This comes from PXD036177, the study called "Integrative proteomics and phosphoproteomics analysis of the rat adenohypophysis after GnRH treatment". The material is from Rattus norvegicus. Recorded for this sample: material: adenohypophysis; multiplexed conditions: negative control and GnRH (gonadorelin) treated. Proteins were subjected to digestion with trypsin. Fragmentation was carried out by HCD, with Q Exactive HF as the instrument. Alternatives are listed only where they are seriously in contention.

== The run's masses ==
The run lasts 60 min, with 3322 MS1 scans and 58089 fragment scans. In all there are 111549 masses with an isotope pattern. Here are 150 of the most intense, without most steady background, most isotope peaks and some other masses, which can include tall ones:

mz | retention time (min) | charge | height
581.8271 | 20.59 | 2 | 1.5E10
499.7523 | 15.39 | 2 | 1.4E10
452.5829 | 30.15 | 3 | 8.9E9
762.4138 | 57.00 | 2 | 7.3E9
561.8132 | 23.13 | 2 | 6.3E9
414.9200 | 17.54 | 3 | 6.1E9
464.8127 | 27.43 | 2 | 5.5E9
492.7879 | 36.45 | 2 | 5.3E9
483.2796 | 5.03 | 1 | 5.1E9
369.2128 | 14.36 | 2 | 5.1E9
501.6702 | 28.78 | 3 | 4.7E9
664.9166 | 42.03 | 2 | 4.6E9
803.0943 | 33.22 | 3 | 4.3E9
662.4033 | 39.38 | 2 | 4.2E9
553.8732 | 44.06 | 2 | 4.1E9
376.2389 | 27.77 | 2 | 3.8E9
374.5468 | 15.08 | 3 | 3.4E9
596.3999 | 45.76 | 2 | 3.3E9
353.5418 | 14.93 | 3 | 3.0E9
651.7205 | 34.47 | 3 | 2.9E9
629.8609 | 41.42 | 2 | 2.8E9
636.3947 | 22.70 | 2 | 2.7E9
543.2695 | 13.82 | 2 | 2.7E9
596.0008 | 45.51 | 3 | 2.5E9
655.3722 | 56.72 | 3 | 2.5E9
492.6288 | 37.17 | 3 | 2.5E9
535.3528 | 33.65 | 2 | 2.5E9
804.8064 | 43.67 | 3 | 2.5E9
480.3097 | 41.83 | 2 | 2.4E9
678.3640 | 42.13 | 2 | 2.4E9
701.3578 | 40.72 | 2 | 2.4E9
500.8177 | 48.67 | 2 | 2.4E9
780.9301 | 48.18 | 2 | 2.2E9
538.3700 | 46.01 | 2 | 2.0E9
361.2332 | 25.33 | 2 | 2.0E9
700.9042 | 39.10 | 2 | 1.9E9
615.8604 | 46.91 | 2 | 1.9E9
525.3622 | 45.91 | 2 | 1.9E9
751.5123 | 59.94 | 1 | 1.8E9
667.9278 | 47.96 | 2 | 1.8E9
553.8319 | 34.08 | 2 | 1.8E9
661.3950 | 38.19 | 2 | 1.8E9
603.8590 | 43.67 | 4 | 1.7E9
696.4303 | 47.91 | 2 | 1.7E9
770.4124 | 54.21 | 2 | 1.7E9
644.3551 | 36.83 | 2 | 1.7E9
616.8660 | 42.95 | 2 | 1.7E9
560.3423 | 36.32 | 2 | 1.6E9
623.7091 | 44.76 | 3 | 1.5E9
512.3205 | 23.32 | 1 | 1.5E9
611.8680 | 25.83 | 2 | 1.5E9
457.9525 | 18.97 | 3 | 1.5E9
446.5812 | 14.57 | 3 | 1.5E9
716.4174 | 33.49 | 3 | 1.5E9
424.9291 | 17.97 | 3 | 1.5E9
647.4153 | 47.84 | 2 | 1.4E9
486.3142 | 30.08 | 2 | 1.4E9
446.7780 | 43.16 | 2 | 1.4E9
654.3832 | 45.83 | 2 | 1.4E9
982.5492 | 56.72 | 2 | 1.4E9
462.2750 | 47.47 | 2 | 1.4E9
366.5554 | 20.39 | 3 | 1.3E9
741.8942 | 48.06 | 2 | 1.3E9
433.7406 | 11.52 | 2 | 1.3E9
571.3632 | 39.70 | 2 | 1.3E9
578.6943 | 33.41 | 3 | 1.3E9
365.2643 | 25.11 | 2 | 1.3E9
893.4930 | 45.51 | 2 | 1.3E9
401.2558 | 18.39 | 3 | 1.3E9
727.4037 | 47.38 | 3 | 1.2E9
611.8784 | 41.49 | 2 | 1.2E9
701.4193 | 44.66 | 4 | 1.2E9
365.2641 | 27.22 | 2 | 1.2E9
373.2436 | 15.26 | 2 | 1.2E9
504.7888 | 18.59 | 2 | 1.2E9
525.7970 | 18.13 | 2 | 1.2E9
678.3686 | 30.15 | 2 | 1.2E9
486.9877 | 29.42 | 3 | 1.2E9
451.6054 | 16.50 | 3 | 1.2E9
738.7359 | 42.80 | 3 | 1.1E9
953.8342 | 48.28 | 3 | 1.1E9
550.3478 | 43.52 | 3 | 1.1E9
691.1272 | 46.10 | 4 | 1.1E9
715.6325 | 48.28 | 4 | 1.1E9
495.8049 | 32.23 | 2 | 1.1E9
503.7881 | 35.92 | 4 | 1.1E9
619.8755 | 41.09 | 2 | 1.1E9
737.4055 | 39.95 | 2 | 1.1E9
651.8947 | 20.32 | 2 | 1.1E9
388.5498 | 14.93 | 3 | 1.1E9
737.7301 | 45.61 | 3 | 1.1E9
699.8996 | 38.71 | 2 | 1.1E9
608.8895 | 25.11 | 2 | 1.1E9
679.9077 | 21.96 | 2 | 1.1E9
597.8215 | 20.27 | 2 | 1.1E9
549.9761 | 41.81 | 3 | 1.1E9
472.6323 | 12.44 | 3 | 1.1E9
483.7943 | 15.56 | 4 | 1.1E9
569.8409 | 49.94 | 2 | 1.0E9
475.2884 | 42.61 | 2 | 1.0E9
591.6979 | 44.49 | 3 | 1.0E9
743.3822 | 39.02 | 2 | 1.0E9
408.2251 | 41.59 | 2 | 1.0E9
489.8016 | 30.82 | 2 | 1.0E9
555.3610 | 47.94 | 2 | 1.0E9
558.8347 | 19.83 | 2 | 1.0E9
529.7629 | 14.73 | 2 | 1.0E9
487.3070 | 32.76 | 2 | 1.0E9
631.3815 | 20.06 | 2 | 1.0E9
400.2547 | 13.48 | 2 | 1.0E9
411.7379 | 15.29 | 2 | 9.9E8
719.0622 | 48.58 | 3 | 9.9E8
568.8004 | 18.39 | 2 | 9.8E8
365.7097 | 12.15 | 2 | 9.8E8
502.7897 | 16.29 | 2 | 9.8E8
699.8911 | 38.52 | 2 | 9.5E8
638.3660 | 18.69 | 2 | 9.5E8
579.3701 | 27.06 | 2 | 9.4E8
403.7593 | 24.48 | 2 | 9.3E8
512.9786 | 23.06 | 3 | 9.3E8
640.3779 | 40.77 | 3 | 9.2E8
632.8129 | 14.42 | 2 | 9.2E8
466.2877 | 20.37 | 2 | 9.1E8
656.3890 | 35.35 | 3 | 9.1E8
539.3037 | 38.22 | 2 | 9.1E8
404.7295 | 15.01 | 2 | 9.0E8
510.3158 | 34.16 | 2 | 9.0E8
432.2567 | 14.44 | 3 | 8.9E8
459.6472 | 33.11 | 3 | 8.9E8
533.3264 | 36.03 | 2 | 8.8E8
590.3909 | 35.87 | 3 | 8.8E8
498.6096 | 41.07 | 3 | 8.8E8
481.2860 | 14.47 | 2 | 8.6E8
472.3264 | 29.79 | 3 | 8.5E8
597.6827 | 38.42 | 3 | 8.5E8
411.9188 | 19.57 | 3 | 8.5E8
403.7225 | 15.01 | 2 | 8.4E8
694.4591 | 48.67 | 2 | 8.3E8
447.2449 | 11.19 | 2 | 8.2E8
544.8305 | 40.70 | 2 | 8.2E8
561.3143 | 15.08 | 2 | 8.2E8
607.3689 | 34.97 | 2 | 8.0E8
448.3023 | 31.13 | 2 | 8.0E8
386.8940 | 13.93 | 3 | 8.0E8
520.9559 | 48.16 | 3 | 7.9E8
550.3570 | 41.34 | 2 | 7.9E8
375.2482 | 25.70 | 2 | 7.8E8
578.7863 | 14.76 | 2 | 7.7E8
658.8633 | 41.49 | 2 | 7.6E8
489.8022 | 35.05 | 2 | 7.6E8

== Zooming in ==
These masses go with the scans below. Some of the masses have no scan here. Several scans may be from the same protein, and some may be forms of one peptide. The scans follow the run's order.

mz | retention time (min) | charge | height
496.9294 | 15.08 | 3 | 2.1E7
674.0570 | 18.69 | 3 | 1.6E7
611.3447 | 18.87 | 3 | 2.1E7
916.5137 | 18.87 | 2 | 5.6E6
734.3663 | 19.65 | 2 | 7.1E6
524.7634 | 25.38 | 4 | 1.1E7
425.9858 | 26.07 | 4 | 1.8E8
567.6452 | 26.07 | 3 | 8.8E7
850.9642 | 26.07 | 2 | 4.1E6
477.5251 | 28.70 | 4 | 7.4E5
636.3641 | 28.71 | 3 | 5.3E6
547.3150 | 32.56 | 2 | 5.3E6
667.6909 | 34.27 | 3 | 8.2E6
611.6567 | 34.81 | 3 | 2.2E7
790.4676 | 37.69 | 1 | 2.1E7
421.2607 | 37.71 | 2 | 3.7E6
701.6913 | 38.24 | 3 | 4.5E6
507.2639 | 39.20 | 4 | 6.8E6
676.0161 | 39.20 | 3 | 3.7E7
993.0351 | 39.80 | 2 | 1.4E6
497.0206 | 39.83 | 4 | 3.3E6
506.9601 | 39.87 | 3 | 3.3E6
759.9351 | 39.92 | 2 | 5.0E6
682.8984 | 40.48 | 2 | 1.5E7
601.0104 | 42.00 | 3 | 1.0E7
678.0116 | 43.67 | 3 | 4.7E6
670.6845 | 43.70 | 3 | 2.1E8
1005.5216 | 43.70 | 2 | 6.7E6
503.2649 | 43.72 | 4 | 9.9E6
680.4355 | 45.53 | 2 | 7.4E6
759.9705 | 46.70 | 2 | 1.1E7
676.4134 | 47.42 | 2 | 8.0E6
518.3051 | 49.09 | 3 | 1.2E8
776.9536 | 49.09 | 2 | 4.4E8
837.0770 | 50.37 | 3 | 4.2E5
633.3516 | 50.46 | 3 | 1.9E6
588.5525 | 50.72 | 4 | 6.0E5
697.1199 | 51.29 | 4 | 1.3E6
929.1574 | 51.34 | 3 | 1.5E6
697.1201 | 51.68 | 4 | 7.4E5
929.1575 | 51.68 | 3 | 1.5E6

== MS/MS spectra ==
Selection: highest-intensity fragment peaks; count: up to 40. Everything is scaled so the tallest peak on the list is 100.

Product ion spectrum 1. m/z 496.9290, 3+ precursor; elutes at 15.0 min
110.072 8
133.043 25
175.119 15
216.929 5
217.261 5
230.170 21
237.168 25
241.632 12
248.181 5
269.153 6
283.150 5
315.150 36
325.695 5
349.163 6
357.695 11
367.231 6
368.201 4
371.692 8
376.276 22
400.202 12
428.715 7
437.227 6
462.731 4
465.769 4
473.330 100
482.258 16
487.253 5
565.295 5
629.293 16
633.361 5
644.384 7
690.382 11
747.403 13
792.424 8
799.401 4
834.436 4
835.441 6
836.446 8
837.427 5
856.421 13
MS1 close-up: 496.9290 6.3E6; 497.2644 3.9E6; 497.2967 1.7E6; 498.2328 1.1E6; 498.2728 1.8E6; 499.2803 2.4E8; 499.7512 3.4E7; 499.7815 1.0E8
Ions assigned:
  110.072 Imm-H
  133.043 Imm-C(cam)
  230.170 cleaved tag
  237.168 y2++
  241.632 b2++
  315.150 b3++
  367.231 b1
  371.692 b4++
  376.276 y1
  400.202 b5++
  428.715 b6++
  473.330 y2
  482.258 b2
  565.295 b3-CH4SO
  629.293 b3
  633.361 y3
  690.382 y4
  747.403 y5
  792.424 b6-CH4SO
  799.401 b5
  856.421 b6
Call: [+229.1629]-HN[+0.9840]M[+15.9949]LGGC[+57.0215]PK[+229.1629] (very strong, 99%)

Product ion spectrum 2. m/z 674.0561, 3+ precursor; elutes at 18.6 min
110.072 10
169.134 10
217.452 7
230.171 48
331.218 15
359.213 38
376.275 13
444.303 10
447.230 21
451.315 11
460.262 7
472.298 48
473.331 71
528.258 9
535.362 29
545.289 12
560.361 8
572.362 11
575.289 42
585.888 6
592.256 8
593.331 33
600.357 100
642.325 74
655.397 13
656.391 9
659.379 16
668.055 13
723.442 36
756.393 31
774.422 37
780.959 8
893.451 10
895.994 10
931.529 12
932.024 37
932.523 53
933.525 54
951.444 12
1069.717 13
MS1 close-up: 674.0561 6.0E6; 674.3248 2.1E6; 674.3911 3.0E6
Ions assigned:
  230.171 cleaved tag
  331.218 b1
  376.275 y1
  451.315 y4++
  460.262 b2
  473.331 y2
  535.362 y6++
  575.289 b3
  585.888 y7++
  668.055 prec-H2O+++
  723.442 y10++
  774.422 b11++
  780.959 y11++
  951.444 b7
  1069.717 y6
Call: [+229.1629]-TEN[+0.9840]STSTPAAK[+229.1629]PK[+229.1629] (very strong, 99%)

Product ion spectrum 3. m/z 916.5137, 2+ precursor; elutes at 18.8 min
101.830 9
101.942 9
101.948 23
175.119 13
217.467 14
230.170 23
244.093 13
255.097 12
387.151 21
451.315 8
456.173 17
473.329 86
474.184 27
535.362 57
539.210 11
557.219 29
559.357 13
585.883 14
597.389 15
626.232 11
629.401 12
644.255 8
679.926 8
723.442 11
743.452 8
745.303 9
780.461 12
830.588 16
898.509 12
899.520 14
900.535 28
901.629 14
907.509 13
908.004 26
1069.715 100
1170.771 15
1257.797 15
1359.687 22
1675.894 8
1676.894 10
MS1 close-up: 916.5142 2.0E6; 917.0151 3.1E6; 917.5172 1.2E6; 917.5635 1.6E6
Compared with scan 2, this peptide measures about 188.13 Da lighter. Shared peaks include scan 2's y2, y6, y6++, y7++ and y10++. Shifted by that mass: that scan's b3 to 387.151.
Ions assigned:
  230.170 cleaved tag
  244.093 int. EN
  255.097 b2-H2O
  387.151 b3
  456.173 b4-H2O
  473.329 y2
  474.184 b4
  535.362 y6++
  557.219 b5-H2O
  585.883 y7++
  597.389 int. PAAK[+229.1629]
  629.401 y8++
  644.255 b6-H2O
  679.926 y9++
  723.442 y10++
  745.303 b7-H2O
  780.461 y11++
  830.588 y3
  901.629 y4
  907.509 prec-H2O++
  908.004 prec-NH3++
  1069.715 y6
  1170.771 y7
  1257.797 y8
  1359.687 b11
Call: [+42.0106]-TENSTSTPAAK[+229.1629]PK[+229.1629] (very strong, 99%)

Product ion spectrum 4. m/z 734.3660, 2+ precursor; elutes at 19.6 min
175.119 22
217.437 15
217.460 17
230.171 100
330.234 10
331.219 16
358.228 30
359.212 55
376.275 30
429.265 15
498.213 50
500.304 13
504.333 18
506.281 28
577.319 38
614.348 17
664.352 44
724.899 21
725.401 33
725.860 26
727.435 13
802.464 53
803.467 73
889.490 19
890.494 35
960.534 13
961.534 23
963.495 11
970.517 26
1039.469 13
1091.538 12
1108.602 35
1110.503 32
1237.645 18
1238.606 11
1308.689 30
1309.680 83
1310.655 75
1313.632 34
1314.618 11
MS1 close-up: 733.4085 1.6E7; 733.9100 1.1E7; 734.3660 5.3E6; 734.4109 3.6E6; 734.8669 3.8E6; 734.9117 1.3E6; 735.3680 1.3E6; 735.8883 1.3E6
Ions assigned:
  175.119 y1
  230.171 cleaved tag
  330.234 a1
  358.228 b1
  429.265 b2
  498.213 y3
  500.304 b3
  614.348 b4
  725.860 prec-NH3++
  727.435 b5
  970.517 b7
  1039.469 y8
  1110.503 y9
Call: [+229.1629]-QAANLQDC[+57.0215]YR (very strong, 99%)

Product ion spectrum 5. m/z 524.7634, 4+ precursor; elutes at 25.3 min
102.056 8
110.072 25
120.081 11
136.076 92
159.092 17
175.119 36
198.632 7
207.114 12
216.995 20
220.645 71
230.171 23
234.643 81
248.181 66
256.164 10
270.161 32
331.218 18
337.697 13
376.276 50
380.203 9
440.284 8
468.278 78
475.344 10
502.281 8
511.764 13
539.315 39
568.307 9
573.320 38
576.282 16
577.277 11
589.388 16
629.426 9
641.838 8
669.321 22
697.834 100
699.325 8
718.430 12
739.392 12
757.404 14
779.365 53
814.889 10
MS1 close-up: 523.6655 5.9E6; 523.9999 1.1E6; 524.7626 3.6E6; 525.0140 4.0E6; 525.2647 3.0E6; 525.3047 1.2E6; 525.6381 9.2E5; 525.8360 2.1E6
Ions assigned: none
Call: not identified

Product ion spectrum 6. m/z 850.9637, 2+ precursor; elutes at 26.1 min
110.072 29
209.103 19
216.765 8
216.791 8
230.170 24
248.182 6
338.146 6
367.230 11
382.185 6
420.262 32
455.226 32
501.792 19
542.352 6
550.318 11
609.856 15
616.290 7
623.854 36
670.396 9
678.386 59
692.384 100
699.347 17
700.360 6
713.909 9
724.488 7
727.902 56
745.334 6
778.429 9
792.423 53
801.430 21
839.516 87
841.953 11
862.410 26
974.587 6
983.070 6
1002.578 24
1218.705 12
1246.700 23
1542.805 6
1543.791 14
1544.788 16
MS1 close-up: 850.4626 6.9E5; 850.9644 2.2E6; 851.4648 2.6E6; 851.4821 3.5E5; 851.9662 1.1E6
Ions assigned:
  110.072 Imm-H
  209.103 int. HA
  230.170 cleaved tag
  338.146 int. HAE
  367.230 b1
  382.185 int. PFH
  455.226 y4
  550.318 b5++
  623.854 b6++
  692.384 b7++
  699.347 y6
  724.488 b2
  727.902 b8++
  792.423 b9++
  839.516 b3
  841.953 prec-H2O++
  862.410 y7
  974.587 a4
  1002.578 b4
  1218.705 a6
  1246.700 b6
Call: [+229.1629]-HK[+229.1629]DYPFHAEV (very strong, 99%)

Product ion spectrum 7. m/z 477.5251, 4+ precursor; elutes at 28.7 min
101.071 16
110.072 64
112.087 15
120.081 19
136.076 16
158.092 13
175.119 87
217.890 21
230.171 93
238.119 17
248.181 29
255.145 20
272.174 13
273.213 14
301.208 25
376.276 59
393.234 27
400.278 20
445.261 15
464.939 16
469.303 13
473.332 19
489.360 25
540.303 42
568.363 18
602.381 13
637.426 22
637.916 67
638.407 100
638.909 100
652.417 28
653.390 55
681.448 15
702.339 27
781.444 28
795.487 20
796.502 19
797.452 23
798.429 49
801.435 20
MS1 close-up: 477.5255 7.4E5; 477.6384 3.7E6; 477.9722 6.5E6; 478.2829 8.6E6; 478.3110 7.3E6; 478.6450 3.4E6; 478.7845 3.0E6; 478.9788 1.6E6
Ions assigned:
  101.071 Imm-Q
  110.072 Imm-H
  230.171 cleaved tag
  376.276 y1
  489.360 y2
Call: [+229.1629]-NHILAGNEDPQLK[+229.1629] (weak, 60%); alternatively something unlisted (weak, 40%)

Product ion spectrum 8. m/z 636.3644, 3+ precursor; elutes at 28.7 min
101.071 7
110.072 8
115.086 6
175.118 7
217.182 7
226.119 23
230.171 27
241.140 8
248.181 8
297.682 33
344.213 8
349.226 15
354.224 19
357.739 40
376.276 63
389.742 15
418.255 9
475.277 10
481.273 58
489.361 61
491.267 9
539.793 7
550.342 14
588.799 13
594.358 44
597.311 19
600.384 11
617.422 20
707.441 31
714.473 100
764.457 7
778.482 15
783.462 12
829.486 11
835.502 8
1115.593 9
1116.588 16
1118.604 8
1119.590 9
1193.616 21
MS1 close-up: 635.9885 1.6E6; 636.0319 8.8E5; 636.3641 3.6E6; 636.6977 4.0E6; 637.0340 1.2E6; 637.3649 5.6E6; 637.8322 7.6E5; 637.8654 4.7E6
Ions assigned:
  101.071 Imm-Q
  110.072 Imm-H
  226.119 int. PQ
  230.171 cleaved tag
  241.140 b2++
  297.682 b3++
  344.213 b1
  349.226 y4-NH3++
  354.224 b4++
  357.739 y4++
  376.276 y1
  389.742 b5++
  418.255 b6++
  475.277 b7++
  481.273 b2
  489.361 y2
  539.793 b8++
  588.799 b9-NH3++
  594.358 b3
  597.311 b9++
  617.422 y3
  707.441 b4
  714.473 y4
  778.482 b5
  835.502 b6
  1193.616 b9
Call: [+229.1629]-NHILAGNEDPQLK[+229.1629] (very strong, 99%)

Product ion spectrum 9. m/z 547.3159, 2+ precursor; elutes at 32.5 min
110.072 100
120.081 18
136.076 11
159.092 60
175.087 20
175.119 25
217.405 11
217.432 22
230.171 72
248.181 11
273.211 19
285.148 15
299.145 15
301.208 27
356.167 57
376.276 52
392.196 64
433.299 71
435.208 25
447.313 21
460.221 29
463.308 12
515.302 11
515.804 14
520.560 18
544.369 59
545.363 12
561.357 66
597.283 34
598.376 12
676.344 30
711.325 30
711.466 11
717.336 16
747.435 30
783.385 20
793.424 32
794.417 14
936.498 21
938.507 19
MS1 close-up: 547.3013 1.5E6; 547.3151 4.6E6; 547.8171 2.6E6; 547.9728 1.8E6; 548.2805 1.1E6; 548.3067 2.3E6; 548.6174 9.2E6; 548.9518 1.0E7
Ions assigned:
  120.081 Imm-F
  175.119 y1
  230.171 cleaved tag
  273.211 a1
  301.208 b1
  598.376 b4
  793.424 y7
Call: [+229.1629]-APSLFSSR (weak, 50%); alternatively something unlisted (weak, 50%)

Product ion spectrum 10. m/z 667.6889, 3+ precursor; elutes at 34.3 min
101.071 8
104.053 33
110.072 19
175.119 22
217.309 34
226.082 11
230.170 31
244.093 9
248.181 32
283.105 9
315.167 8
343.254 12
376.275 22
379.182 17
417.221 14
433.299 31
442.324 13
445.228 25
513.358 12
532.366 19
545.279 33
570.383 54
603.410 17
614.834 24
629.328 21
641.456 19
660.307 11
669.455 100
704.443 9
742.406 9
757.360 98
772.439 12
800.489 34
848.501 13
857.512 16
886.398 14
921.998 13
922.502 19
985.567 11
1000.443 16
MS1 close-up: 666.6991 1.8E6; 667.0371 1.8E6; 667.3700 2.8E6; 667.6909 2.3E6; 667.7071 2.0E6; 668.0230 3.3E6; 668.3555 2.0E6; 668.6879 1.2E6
Ions assigned:
  104.053 Imm-M
  110.072 Imm-H
  230.170 cleaved tag
  315.167 b3++
  376.275 y1
  433.299 y2
  445.228 b5++
  532.366 y3
  603.410 y4
  629.328 b3
  704.443 y5
  742.406 b4
  848.501 y7
Call: [+229.1629]-FDHIM[+15.9949]YTGSTAVGK[+229.1629] (very strong, 99%)

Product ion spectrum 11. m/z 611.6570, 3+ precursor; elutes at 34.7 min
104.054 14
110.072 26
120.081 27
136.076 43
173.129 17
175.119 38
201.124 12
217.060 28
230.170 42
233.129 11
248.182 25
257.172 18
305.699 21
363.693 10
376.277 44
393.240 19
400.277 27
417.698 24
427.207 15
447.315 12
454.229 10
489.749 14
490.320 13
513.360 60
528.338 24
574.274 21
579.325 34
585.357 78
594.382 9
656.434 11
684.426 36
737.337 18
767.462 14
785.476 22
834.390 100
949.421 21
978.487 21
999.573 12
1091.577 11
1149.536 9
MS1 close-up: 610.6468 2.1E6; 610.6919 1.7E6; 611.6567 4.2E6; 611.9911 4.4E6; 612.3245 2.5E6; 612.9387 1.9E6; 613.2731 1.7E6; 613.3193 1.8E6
Ions assigned:
  110.072 Imm-H
  120.081 Imm-F
  136.076 Imm-Y
  173.129 int. VT-CO
  175.119 y1
  201.124 int. VT
  230.170 cleaved tag
  400.277 b2
  417.698 y6++
  427.207 y3
  528.338 b3
  574.274 y4
  585.357 b4
  656.434 a5
  684.426 b5
  737.337 y5
  767.462 b6-H2O
  785.476 b6
  834.390 y6
  949.421 y7
  999.573 b8
  1149.536 y9
Call: [+229.1629]-AVQGVTVDPYFHDR (very strong, 99%)

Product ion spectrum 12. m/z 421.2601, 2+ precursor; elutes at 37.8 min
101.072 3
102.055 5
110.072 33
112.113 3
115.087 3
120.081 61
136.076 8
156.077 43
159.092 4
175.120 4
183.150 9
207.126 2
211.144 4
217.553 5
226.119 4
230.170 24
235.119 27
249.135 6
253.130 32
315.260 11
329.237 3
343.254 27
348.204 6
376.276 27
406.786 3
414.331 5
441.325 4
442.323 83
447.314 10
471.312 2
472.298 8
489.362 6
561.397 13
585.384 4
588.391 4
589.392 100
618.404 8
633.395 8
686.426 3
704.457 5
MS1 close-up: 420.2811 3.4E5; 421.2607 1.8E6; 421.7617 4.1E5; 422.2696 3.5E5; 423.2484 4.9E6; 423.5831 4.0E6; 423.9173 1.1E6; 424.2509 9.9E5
Ions assigned: none
Call: none found

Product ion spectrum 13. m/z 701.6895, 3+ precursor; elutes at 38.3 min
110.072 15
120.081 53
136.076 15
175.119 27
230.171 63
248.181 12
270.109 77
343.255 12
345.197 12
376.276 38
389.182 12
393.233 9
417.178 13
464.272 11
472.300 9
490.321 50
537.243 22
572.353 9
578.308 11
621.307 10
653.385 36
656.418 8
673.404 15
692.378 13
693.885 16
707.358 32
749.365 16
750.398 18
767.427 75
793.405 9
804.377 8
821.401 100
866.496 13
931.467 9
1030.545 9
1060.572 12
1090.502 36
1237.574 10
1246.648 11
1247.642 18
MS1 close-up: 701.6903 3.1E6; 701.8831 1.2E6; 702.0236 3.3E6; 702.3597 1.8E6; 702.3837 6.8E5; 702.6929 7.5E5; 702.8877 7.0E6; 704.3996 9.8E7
Ions assigned:
  120.081 Imm-F
  136.076 Imm-Y
  230.171 cleaved tag
  270.109 int. PGD
  376.276 y1
  393.233 b1
  417.178 int. PGDF
  464.272 b2
  490.321 y2
  653.385 y3
  707.358 b4
  750.398 y4-NH3
  767.427 y4
  793.405 a5
  804.377 b5-NH3
  821.401 b5
  866.496 y5
  1090.502 b8
  1237.574 b9
Call: [+229.1629]-YANENPGDFVNYNK[+229.1629] (very strong, 99%)

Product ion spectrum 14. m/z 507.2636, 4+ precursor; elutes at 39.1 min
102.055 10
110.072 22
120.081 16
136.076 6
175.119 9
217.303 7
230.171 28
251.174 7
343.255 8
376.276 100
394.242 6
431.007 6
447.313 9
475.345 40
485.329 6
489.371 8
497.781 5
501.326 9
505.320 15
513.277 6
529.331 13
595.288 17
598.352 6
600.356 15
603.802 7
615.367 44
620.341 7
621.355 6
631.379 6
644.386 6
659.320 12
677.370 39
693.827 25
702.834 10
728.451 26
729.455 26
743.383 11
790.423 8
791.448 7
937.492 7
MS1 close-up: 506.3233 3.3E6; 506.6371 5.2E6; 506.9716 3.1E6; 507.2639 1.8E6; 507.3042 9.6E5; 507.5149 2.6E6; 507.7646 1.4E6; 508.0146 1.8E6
Ions assigned:
  110.072 Imm-H
  120.081 Imm-F
  230.171 cleaved tag
  343.255 b1
  376.276 y1
  475.345 y2
  529.331 b2
  595.288 b7++
  659.320 b8++
  693.827 b9-H2O++
  702.834 b9++
Call: [+229.1629]-LWC[+57.0215]TFHDQSM[+15.9949]VK[+229.1629] (very strong, 99%)

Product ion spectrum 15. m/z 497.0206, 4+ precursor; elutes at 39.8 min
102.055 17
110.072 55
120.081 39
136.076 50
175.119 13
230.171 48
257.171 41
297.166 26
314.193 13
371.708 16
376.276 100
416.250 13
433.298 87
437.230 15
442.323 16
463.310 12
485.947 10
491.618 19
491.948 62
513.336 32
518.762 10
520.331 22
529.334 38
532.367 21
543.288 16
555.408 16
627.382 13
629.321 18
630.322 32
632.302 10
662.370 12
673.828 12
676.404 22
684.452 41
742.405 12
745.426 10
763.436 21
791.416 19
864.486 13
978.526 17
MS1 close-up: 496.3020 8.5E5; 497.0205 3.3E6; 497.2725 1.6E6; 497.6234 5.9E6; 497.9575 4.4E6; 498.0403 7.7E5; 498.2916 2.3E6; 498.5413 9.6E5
Compared with scan 10, this peptide measures about 15.99 Da lighter. The peaks in common include scan 10's b3, b4, y1, y2 and y3. Shifted by that mass, divided by the ion's charge: scan 10's b5++ to 437.230.
Ions assigned:
  110.072 Imm-H
  120.081 Imm-F
  136.076 Imm-Y
  230.171 cleaved tag
  371.708 b4++
  376.276 y1
  416.250 y7-NH3++
  433.298 y2
  437.230 b5++
  518.762 b6++
  532.367 y3
  629.321 b3
  632.302 b9-H2O++
  742.405 b4
Call: [+229.1629]-FDHIMYTGSTAVGK[+229.1629] (very strong, 99%)

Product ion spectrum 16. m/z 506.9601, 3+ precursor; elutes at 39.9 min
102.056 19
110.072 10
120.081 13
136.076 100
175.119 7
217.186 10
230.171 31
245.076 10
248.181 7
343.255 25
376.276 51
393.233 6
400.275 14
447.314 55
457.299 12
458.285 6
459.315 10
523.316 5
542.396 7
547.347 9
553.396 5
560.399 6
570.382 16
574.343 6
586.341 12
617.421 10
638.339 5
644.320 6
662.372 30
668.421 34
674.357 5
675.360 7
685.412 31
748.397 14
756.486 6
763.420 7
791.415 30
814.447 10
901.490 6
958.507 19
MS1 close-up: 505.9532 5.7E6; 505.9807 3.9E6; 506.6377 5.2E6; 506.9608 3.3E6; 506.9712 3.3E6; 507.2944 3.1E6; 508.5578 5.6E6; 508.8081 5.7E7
Ions assigned:
  230.171 cleaved tag
  343.255 b1
  376.276 y1
  459.315 y2-CH4SO
  523.316 y2
  553.396 b3
  574.343 y3-CH4SO
  638.339 y3
  668.421 b4
Call: [+229.1629]-IPLDVNDM[+15.9949]K[+229.1629] (very strong, 99%)
Likely co-fragmented peptide: [+229.1629]-GLGLDESGLAK[+229.1629] [z=3] - b2 400.275, y2 447.314, b3 457.299, y3 560.399, b4 570.382, y4 617.421, b5 685.412, b6 814.447, b7 901.490, b8 958.507

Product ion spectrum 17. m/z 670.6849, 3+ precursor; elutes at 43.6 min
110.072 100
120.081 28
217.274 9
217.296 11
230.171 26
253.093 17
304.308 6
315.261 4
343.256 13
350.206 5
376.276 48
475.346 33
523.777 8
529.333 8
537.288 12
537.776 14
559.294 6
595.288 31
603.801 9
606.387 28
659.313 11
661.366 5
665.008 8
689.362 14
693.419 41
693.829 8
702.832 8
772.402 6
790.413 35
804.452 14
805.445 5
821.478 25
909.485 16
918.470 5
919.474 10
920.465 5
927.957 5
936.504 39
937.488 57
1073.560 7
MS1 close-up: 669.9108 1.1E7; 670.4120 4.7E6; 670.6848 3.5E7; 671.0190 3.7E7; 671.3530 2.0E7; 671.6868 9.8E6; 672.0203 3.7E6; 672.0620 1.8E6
Relative to scan 14, the neutral mass is about 15.99 Da lighter. The peaks in common include that scan's b1, b2, b7++, b8++, b9++, y1 and y2.
Ions assigned:
  110.072 Imm-H
  120.081 Imm-F
  230.171 cleaved tag
  253.093 int. HD
  315.261 a1
  343.256 b1
  376.276 y1
  475.346 y2
  529.333 b2
  537.288 y7++
  537.776 b6++
  595.288 b7++
  606.387 y3
  659.313 b8++
  661.366 a3
  665.008 prec-NH3+++
  689.362 b3
  693.419 y4
  693.829 b9-H2O++
  702.832 b9++
  772.402 b4-H2O
  790.413 b4
  804.452 y5-NH3
  821.478 y5
  909.485 a5
  919.474 b5-H2O
  936.504 y6
  937.488 b5
  1073.560 y7
Call: [+229.1629]-LWC[+57.0215]TFHDQSMVK[+229.1629] (very strong, 99%)

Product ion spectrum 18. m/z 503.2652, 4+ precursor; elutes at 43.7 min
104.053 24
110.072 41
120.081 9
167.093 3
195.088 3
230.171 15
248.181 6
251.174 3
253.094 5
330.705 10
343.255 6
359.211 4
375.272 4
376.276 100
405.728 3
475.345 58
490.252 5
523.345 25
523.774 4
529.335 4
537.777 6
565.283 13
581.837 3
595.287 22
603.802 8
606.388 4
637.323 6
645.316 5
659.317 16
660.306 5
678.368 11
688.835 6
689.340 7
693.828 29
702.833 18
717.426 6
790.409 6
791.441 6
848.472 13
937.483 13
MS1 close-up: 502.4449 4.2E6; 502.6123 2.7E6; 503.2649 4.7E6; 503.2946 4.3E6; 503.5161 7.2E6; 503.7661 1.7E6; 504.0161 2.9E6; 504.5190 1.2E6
Same neutral mass as scan 17, at another charge and at about the same time. The peaks in common include that scan's b5, b6++, b7++, b8++, b9++, y1, y2 and y3.
Ions assigned:
  104.053 Imm-M
  110.072 Imm-H
  120.081 Imm-F
  230.171 cleaved tag
  253.094 int. HD
  343.255 b1
  376.276 y1
  475.345 y2
  529.335 b2
  537.777 b6++
  595.287 b7++
  606.388 y3
  659.317 b8++
  693.828 b9-H2O++
  702.833 b9++
  790.409 b4
  937.483 b5
Call: [+229.1629]-LWC[+57.0215]TFHDQSMVK[+229.1629] (very strong, 99%)
Likely co-fragmented peptide: [+229.1629]-YGDLLGHFK[+229.1629] [z=3] - y2 523.345, b3 565.283, b4 678.368, y4 717.426, b6 848.472

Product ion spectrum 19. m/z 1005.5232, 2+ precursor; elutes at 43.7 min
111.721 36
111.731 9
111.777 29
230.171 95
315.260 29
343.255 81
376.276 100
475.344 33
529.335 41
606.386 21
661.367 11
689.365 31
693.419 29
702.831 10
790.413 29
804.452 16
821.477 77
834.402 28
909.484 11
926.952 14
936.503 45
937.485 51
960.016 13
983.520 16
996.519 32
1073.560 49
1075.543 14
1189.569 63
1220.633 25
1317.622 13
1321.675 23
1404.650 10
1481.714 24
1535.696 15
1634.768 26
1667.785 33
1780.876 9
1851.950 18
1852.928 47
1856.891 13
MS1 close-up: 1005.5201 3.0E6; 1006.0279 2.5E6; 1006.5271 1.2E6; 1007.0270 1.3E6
Same neutral mass as scan 18, at another charge and at about the same time. Recurring here: scan 18's b1, b2, b4, b5, b9++, y1, y2 and y3.
Ions assigned:
  230.171 cleaved tag
  315.260 a1
  343.255 b1
  376.276 y1
  475.344 y2
  529.335 b2
  606.386 y3
  661.367 a3
  689.365 b3
  693.419 y4
  702.831 b9++
  790.413 b4
  804.452 y5-NH3
  821.477 y5
  834.402 y11++
  909.484 a5
  936.503 y6
  937.485 b5
  996.519 prec-H2O++
  1073.560 y7
  1189.569 b7
  1220.633 y8
  1317.622 b8
  1321.675 y9
  1404.650 b9
  1481.714 y10
  1535.696 b10
  1634.768 b11
  1667.785 y11
Call: [+229.1629]-LWC[+57.0215]TFHDQSMVK[+229.1629] (very strong, 99%)

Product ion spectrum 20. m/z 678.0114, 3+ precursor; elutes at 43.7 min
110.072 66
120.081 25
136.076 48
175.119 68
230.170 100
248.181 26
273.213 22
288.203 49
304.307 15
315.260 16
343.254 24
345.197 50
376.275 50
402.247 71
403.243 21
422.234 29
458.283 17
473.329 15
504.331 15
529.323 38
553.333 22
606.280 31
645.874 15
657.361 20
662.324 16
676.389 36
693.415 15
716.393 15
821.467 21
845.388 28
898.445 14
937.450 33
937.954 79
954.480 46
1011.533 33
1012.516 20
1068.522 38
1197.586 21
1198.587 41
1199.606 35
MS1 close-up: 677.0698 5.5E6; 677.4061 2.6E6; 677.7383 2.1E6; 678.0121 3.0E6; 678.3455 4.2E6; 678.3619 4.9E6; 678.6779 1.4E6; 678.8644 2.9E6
Ions assigned:
  110.072 Imm-H
  120.081 Imm-F
  230.170 cleaved tag
  315.260 a1
  343.254 b1
  376.275 y1
  606.280 b7++
  676.389 y4-NH3
  693.415 y4
  821.467 y5
  845.388 y11++
Call: [+229.1629]-LWC[+57.0215]TFHDQSMVK[+229.1629] and a sodium ion in place of a proton (+21.982 Da), position not fixed by the fragments (weak, 40%); alternatively [+229.1629]-LDNPESHEGVHRQER (very weak, 15%); alternatively something unlisted (weak, 45%)

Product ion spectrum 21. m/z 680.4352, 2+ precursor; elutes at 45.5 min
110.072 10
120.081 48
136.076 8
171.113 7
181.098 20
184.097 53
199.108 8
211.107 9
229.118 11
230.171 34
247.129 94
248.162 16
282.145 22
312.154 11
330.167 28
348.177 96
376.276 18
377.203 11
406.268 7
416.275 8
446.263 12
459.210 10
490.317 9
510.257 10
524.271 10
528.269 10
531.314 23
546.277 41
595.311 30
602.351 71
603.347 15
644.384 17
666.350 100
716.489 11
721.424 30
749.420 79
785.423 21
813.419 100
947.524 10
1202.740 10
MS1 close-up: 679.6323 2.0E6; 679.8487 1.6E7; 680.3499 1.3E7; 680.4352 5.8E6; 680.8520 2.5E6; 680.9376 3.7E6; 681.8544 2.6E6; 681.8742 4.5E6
Ions assigned:
  230.171 cleaved tag
  376.276 y1
  416.275 b2
  490.317 y2
  644.384 b4
  716.489 y4
Call: [+229.1629]-SVIDIINK[+229.1629] (strong, 90%)

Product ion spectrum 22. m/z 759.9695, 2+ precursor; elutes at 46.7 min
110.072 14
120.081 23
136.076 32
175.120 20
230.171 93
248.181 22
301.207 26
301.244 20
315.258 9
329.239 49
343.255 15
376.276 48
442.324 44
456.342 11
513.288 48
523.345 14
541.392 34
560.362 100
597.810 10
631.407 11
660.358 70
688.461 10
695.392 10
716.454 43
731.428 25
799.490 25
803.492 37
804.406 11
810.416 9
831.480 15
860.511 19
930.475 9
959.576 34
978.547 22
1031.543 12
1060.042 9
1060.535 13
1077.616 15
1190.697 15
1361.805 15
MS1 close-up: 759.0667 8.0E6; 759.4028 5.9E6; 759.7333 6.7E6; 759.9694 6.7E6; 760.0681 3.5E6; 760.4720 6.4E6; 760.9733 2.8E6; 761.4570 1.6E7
Ions assigned:
  120.081 Imm-F
  230.171 cleaved tag
  301.244 a1
  329.239 b1
  376.276 y1
  442.324 b2
  541.392 b3
  560.362 y3
  688.461 b4
  716.454 y5
  803.492 b5
  831.480 y6
  860.511 b6
  959.576 b7
  978.547 y7
  1077.616 y8
  1190.697 y9
Call: [+229.1629]-VIVFDGVPSK[+229.1629] (very strong, 99%)

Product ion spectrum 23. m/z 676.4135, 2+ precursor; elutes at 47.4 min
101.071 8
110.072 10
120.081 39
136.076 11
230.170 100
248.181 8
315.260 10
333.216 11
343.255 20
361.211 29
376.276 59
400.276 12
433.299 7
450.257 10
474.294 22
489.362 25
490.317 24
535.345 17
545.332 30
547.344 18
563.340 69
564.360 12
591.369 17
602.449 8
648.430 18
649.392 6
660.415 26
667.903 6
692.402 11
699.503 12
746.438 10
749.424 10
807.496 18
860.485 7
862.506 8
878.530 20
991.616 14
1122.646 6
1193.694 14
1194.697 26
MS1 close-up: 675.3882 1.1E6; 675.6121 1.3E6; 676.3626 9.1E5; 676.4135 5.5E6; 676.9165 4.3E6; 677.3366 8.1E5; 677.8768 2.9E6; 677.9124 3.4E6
Ions assigned:
  120.081 Imm-F
  230.170 cleaved tag
  333.216 a1
  361.211 b1
  376.276 y1
  474.294 b2
  490.317 y2
  545.332 b3
  667.903 prec-NH3++
  692.402 b4
  749.424 b5
  807.496 y5
  862.506 b6
  878.530 y6
  991.616 y7
Call: [+229.1629]-MLAFGLNK[+229.1629] (very strong, 99%)

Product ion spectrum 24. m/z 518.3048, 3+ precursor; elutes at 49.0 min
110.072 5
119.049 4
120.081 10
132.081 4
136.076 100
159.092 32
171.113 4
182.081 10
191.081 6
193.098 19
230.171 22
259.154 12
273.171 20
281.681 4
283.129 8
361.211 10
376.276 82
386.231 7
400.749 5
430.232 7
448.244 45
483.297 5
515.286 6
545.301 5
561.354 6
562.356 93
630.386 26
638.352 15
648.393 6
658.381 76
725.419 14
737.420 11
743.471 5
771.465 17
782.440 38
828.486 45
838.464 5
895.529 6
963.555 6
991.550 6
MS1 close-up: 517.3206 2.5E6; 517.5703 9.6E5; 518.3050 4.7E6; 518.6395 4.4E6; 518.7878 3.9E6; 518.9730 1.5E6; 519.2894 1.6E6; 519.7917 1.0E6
Ions assigned:
  136.076 Imm-Y
  159.092 Imm-W
  171.113 int. LG
  230.171 cleaved tag
  273.171 y2-NH3++
  281.681 y2++
  361.211 b1
  376.276 y1
  430.232 b2-H2O
  448.244 b2
  545.301 b3
  562.356 y2
  630.386 a4
  658.381 b4
  725.419 y3
  743.471 a5
  771.465 b5
  782.440 y4
  828.486 b6
  895.529 y5
  963.555 a7
  991.550 b7
Call: [+229.1629]-MSPILGYWK[+229.1629] (very strong, 99%)

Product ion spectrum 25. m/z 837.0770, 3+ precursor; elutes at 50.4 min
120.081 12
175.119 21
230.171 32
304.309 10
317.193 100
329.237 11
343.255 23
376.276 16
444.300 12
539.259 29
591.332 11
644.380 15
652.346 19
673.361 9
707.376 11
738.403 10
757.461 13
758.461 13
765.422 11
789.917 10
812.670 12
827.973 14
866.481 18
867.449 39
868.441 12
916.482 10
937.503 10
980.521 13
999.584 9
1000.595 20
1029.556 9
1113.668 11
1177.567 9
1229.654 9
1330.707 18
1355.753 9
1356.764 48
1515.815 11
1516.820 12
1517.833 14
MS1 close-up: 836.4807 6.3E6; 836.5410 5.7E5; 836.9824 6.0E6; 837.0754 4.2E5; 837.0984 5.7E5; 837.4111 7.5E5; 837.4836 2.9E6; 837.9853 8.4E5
Ions assigned:
  120.081 Imm-F
  175.119 y1
  230.171 cleaved tag
  329.237 b1
  539.259 y4
  591.332 b3
  652.346 y5
  738.403 b4
  765.422 y6
  866.481 y7
  867.449 b5
  937.503 y8
  980.521 b6
Call: [+229.1629]-VFDFELSNEDM[+15.9949]ATLLSYNR (very strong, 99%)

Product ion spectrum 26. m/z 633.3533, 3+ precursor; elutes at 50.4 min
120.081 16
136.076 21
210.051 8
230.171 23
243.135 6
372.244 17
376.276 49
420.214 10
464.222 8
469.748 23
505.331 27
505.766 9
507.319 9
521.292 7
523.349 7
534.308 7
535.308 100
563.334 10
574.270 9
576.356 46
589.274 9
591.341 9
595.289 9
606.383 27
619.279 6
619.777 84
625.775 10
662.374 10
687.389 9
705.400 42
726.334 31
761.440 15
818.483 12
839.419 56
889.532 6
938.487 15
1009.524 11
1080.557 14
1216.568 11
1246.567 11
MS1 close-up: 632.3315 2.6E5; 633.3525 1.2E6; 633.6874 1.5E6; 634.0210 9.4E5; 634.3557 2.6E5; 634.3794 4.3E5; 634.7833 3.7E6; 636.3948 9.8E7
Ions assigned:
  136.076 Imm-Y
  230.171 cleaved tag
  376.276 y1
  576.356 y3
  595.289 b3
  687.389 y4-H2O
  705.400 y4
  726.334 b4
  818.483 y5
  839.419 b5
  938.487 b6
  1009.524 b7
  1080.557 b8
Call: [+229.1629]-YSDMIVAAIQ[+0.9840]AEK[+229.1629] (very strong, 99%)

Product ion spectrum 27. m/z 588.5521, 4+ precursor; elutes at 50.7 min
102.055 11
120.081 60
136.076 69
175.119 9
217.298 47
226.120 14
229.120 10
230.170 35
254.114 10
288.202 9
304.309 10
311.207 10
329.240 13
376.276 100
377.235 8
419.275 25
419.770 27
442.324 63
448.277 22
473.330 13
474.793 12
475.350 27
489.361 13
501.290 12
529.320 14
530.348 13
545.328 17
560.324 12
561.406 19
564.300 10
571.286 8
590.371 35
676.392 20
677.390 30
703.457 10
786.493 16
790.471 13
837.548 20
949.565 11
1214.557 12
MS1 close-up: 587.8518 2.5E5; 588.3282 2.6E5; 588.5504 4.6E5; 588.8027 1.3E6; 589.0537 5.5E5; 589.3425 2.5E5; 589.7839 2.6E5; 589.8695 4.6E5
Ions assigned:
  102.055 Imm-E
  120.081 Imm-F
  136.076 Imm-Y
  229.120 int. DI
  230.170 cleaved tag
  376.276 y1
  475.350 y2
  529.320 b3
  560.324 y8-H2O++
  590.371 y3
  676.392 b4
  703.457 y4
  1214.557 b8
Call: [+229.1629]-ADIFM[+15.9949]FDEPSSYLDVK[+229.1629] (strong, 90%)

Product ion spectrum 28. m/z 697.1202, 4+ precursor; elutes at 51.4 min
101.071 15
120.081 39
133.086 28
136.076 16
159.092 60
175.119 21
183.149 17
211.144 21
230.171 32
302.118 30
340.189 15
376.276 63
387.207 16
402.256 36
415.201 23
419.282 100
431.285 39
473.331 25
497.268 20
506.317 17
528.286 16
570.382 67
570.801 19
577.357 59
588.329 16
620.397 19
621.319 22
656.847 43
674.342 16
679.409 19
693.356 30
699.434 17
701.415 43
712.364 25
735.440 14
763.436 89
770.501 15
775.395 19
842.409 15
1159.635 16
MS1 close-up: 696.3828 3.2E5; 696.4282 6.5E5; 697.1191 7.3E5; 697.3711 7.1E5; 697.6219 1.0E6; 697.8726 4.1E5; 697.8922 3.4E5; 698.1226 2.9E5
Ions assigned:
  101.071 Imm-Q
  120.081 Imm-F
  136.076 Imm-Y
  159.092 Imm-W
  183.149 int. PL-CO
  211.144 int. PL
  230.171 cleaved tag
  340.189 int. PLQ[+0.9840]
  376.276 y1
  473.331 y2
  497.268 y8++
  506.317 b2
  570.382 y3
  570.801 y9++
  577.357 b3
  621.319 y10++
  656.847 y11++
  712.364 y12-NH3++
  735.440 a4
  763.436 b4
  1159.635 b8
Call: [+229.1629]-YIAWPLQ[+0.9840]GWQATFGGGDHPPK[+229.1629] (strong, 90%); alternatively [+229.1629]-YIAWPLQGWQ[+0.9840]ATFGGGDHPPK[+229.1629] (very weak, 5%)

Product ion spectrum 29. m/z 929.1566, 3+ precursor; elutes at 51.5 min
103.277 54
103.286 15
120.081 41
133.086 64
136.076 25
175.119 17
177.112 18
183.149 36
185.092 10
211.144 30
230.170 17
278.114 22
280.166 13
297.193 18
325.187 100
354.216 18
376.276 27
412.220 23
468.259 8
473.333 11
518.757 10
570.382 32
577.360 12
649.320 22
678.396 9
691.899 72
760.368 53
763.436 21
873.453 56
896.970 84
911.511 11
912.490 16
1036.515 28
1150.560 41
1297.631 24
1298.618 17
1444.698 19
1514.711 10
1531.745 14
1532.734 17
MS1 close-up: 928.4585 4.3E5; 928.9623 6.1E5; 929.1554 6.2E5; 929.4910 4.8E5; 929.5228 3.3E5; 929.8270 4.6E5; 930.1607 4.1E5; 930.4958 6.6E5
Ions assigned:
  120.081 Imm-F
  136.076 Imm-Y
  230.170 cleaved tag
  376.276 y1
  473.333 y2
  570.382 y3
  577.360 b3
  763.436 b4
Call: [+229.1629]-YIAWPLQGWQ[+0.9840]ATFGGGDHPPK[+229.1629] (very weak, 30%); alternatively [+229.1629]-YIAWPLQ[+0.9840]GWQATFGGGDHPPK[+229.1629] (very weak, 25%); alternatively something unlisted (weak, 45%)

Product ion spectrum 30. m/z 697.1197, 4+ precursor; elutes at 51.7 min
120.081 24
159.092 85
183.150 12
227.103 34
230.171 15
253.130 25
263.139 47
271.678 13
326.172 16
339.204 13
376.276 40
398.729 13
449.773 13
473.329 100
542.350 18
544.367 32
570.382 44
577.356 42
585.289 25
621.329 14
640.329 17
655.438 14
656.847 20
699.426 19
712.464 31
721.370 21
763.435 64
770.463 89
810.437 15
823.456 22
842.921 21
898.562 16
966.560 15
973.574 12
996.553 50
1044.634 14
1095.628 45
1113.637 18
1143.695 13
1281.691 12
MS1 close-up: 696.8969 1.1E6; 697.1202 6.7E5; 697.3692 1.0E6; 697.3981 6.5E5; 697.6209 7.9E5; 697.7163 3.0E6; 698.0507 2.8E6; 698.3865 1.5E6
The same precursor as scan 28 and at about the same time. A modification may sit on another residue here, which would move the fragments between the two sites. Shared peaks include that scan's b3, b4, y1, y2, y3, y10++ and y11++.
Ions assigned:
  120.081 Imm-F
  159.092 Imm-W
  230.171 cleaved tag
  339.204 int. PLQ
  376.276 y1
  473.329 y2
  570.382 y3
  577.356 b3
  621.329 y10++
  656.847 y11++
  721.370 y12++
  763.435 b4
  842.921 y14++
  973.574 b6
Call: [+229.1629]-YIAWPLQGWQ[+0.9840]ATFGGGDHPPK[+229.1629] (strong, 95%)

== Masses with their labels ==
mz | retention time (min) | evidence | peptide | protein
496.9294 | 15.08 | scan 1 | [+229.1629]-HN[+0.9840]M[+15.9949]LGGC[+57.0215]PK[+229.1629] | Glutathione S-transferase class-mu 26 kDa isozyme (P08515)
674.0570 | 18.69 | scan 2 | [+229.1629]-TEN[+0.9840]STSTPAAK[+229.1629]PK[+229.1629] | H1-0
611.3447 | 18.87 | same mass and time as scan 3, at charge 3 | [+42.0106]-TENSTSTPAAK[+229.1629]PK[+229.1629] | H1-0
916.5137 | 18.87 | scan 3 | [+42.0106]-TENSTSTPAAK[+229.1629]PK[+229.1629] | H1-0
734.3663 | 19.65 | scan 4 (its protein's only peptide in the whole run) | [+229.1629]-QAANLQDC[+57.0215]YR | Msh2 (rests on one peptide)
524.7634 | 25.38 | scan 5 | unassigned | -
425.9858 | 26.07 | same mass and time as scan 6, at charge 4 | [+229.1629]-HK[+229.1629]DYPFHAEV | Akr1b1
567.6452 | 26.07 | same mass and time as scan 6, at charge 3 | [+229.1629]-HK[+229.1629]DYPFHAEV | Akr1b1
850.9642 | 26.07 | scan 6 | [+229.1629]-HK[+229.1629]DYPFHAEV | Akr1b1
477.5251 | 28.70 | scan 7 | [+229.1629]-NHILAGNEDPQLK[+229.1629] (uncertain) | Mios, if the peptide is right
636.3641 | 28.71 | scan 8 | [+229.1629]-NHILAGNEDPQLK[+229.1629] | Mios
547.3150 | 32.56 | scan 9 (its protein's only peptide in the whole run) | [+229.1629]-APSLFSSR (only a guess) | Dgke, if the peptide is right (rests on one peptide)
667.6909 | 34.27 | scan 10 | [+229.1629]-FDHIM[+15.9949]YTGSTAVGK[+229.1629] | Aldh3a1
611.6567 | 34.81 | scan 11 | [+229.1629]-AVQGVTVDPYFHDR | Mios
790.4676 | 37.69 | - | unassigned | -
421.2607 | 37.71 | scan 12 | unassigned | -
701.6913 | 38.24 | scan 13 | [+229.1629]-YANENPGDFVNYNK[+229.1629] | Plcl2
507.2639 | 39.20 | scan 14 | [+229.1629]-LWC[+57.0215]TFHDQSM[+15.9949]VK[+229.1629] | Akr1b1
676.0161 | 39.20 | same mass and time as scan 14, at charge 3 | [+229.1629]-LWC[+57.0215]TFHDQSM[+15.9949]VK[+229.1629] | Akr1b1
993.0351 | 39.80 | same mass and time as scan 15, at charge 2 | [+229.1629]-FDHIMYTGSTAVGK[+229.1629] | Aldh3a1
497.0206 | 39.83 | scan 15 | [+229.1629]-FDHIMYTGSTAVGK[+229.1629] | Aldh3a1
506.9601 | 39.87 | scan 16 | [+229.1629]-IPLDVNDM[+15.9949]K[+229.1629] | Nfs1
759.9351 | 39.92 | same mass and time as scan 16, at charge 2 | [+229.1629]-IPLDVNDM[+15.9949]K[+229.1629] | Nfs1
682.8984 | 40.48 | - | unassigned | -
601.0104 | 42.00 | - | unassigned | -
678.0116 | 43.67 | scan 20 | [+229.1629]-LWC[+57.0215]TFHDQSMVK[+229.1629] and a sodium ion in place of a proton (+21.982 Da), position not fixed by the fragments (only a guess) | Akr1b1, if the peptide is right
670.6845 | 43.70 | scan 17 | [+229.1629]-LWC[+57.0215]TFHDQSMVK[+229.1629] | Akr1b1
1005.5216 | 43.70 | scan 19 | [+229.1629]-LWC[+57.0215]TFHDQSMVK[+229.1629] | Akr1b1
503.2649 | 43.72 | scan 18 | [+229.1629]-LWC[+57.0215]TFHDQSMVK[+229.1629] | Akr1b1
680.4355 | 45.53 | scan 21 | [+229.1629]-SVIDIINK[+229.1629] | Plcl2
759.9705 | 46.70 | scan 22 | [+229.1629]-VIVFDGVPSK[+229.1629] | Abce1
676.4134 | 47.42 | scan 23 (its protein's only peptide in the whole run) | [+229.1629]-MLAFGLNK[+229.1629] | SBF1/SBF2 domain-containing protein (A6IZL7) (rests on one peptide)
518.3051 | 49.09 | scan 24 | [+229.1629]-MSPILGYWK[+229.1629] | Glutathione S-transferase class-mu 26 kDa isozyme (P08515)
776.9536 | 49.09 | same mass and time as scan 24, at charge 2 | [+229.1629]-MSPILGYWK[+229.1629] | Glutathione S-transferase class-mu 26 kDa isozyme (P08515)
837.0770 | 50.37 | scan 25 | [+229.1629]-VFDFELSNEDM[+15.9949]ATLLSYNR | Akr1b1
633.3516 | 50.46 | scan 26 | [+229.1629]-YSDMIVAAIQ[+0.9840]AEK[+229.1629] | H1-0
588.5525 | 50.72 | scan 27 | [+229.1629]-ADIFM[+15.9949]FDEPSSYLDVK[+229.1629] | Abce1
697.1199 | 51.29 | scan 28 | [+229.1629]-YIAWPLQ[+0.9840]GWQATFGGGDHPPK[+229.1629] (site uncertain) | Glutathione S-transferase class-mu 26 kDa isozyme (P08515)
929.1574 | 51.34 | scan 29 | [+229.1629]-YIAWPLQGWQ[+0.9840]ATFGGGDHPPK[+229.1629] (only a guess) | Glutathione S-transferase class-mu 26 kDa isozyme (P08515), if the peptide is right
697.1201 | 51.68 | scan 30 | [+229.1629]-YIAWPLQGWQ[+0.9840]ATFGGGDHPPK[+229.1629] | Glutathione S-transferase class-mu 26 kDa isozyme (P08515)
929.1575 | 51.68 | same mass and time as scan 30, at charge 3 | [+229.1629]-YIAWPLQGWQ[+0.9840]ATFGGGDHPPK[+229.1629] | Glutathione S-transferase class-mu 26 kDa isozyme (P08515)

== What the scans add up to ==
- Scans 1, 24, 28 and 30: 3 peptides of Glutathione S-transferase class-mu 26 kDa isozyme (P08515, Schistosoma japonicum). These scans cover residues 1-9, 79-87 and 198-218 of its 218 residues. Scan 29 may belong here too.
- Scans 2, 3 and 26: 2 peptides of Histone H1.0 (H1-0, P43278). These scans cover residues 2-14 and 28-40 of its 194 residues.
- Scans 6, 14, 17, 18, 19 and 25: 3 peptides of Aldo-keto reductase family 1 member B1 (Akr1b1, P07943). These scans cover residues 79-90, 276-294 and 307-316 of its 316 residues. Scan 20 may belong here too.
- Scans 8 and 11: 2 peptides of Meiosis regulator for oocyte development (Mios, D3Z9C0). These scans cover residues 226-239 and 412-424 of its 876 residues. Scan 7 may belong here too.
- Scans 13 and 21: 2 peptides of Phosphoinositide phospholipase C (Plcl2, F1M324). These scans cover residues 499-506 and 657-670 of its 1128 residues.
- Scans 22 and 27: 2 peptides of ATP-binding cassette sub-family E member 1 (Abce1, A6IYH8). These scans cover residues 235-250 and 532-541 of its 599 residues.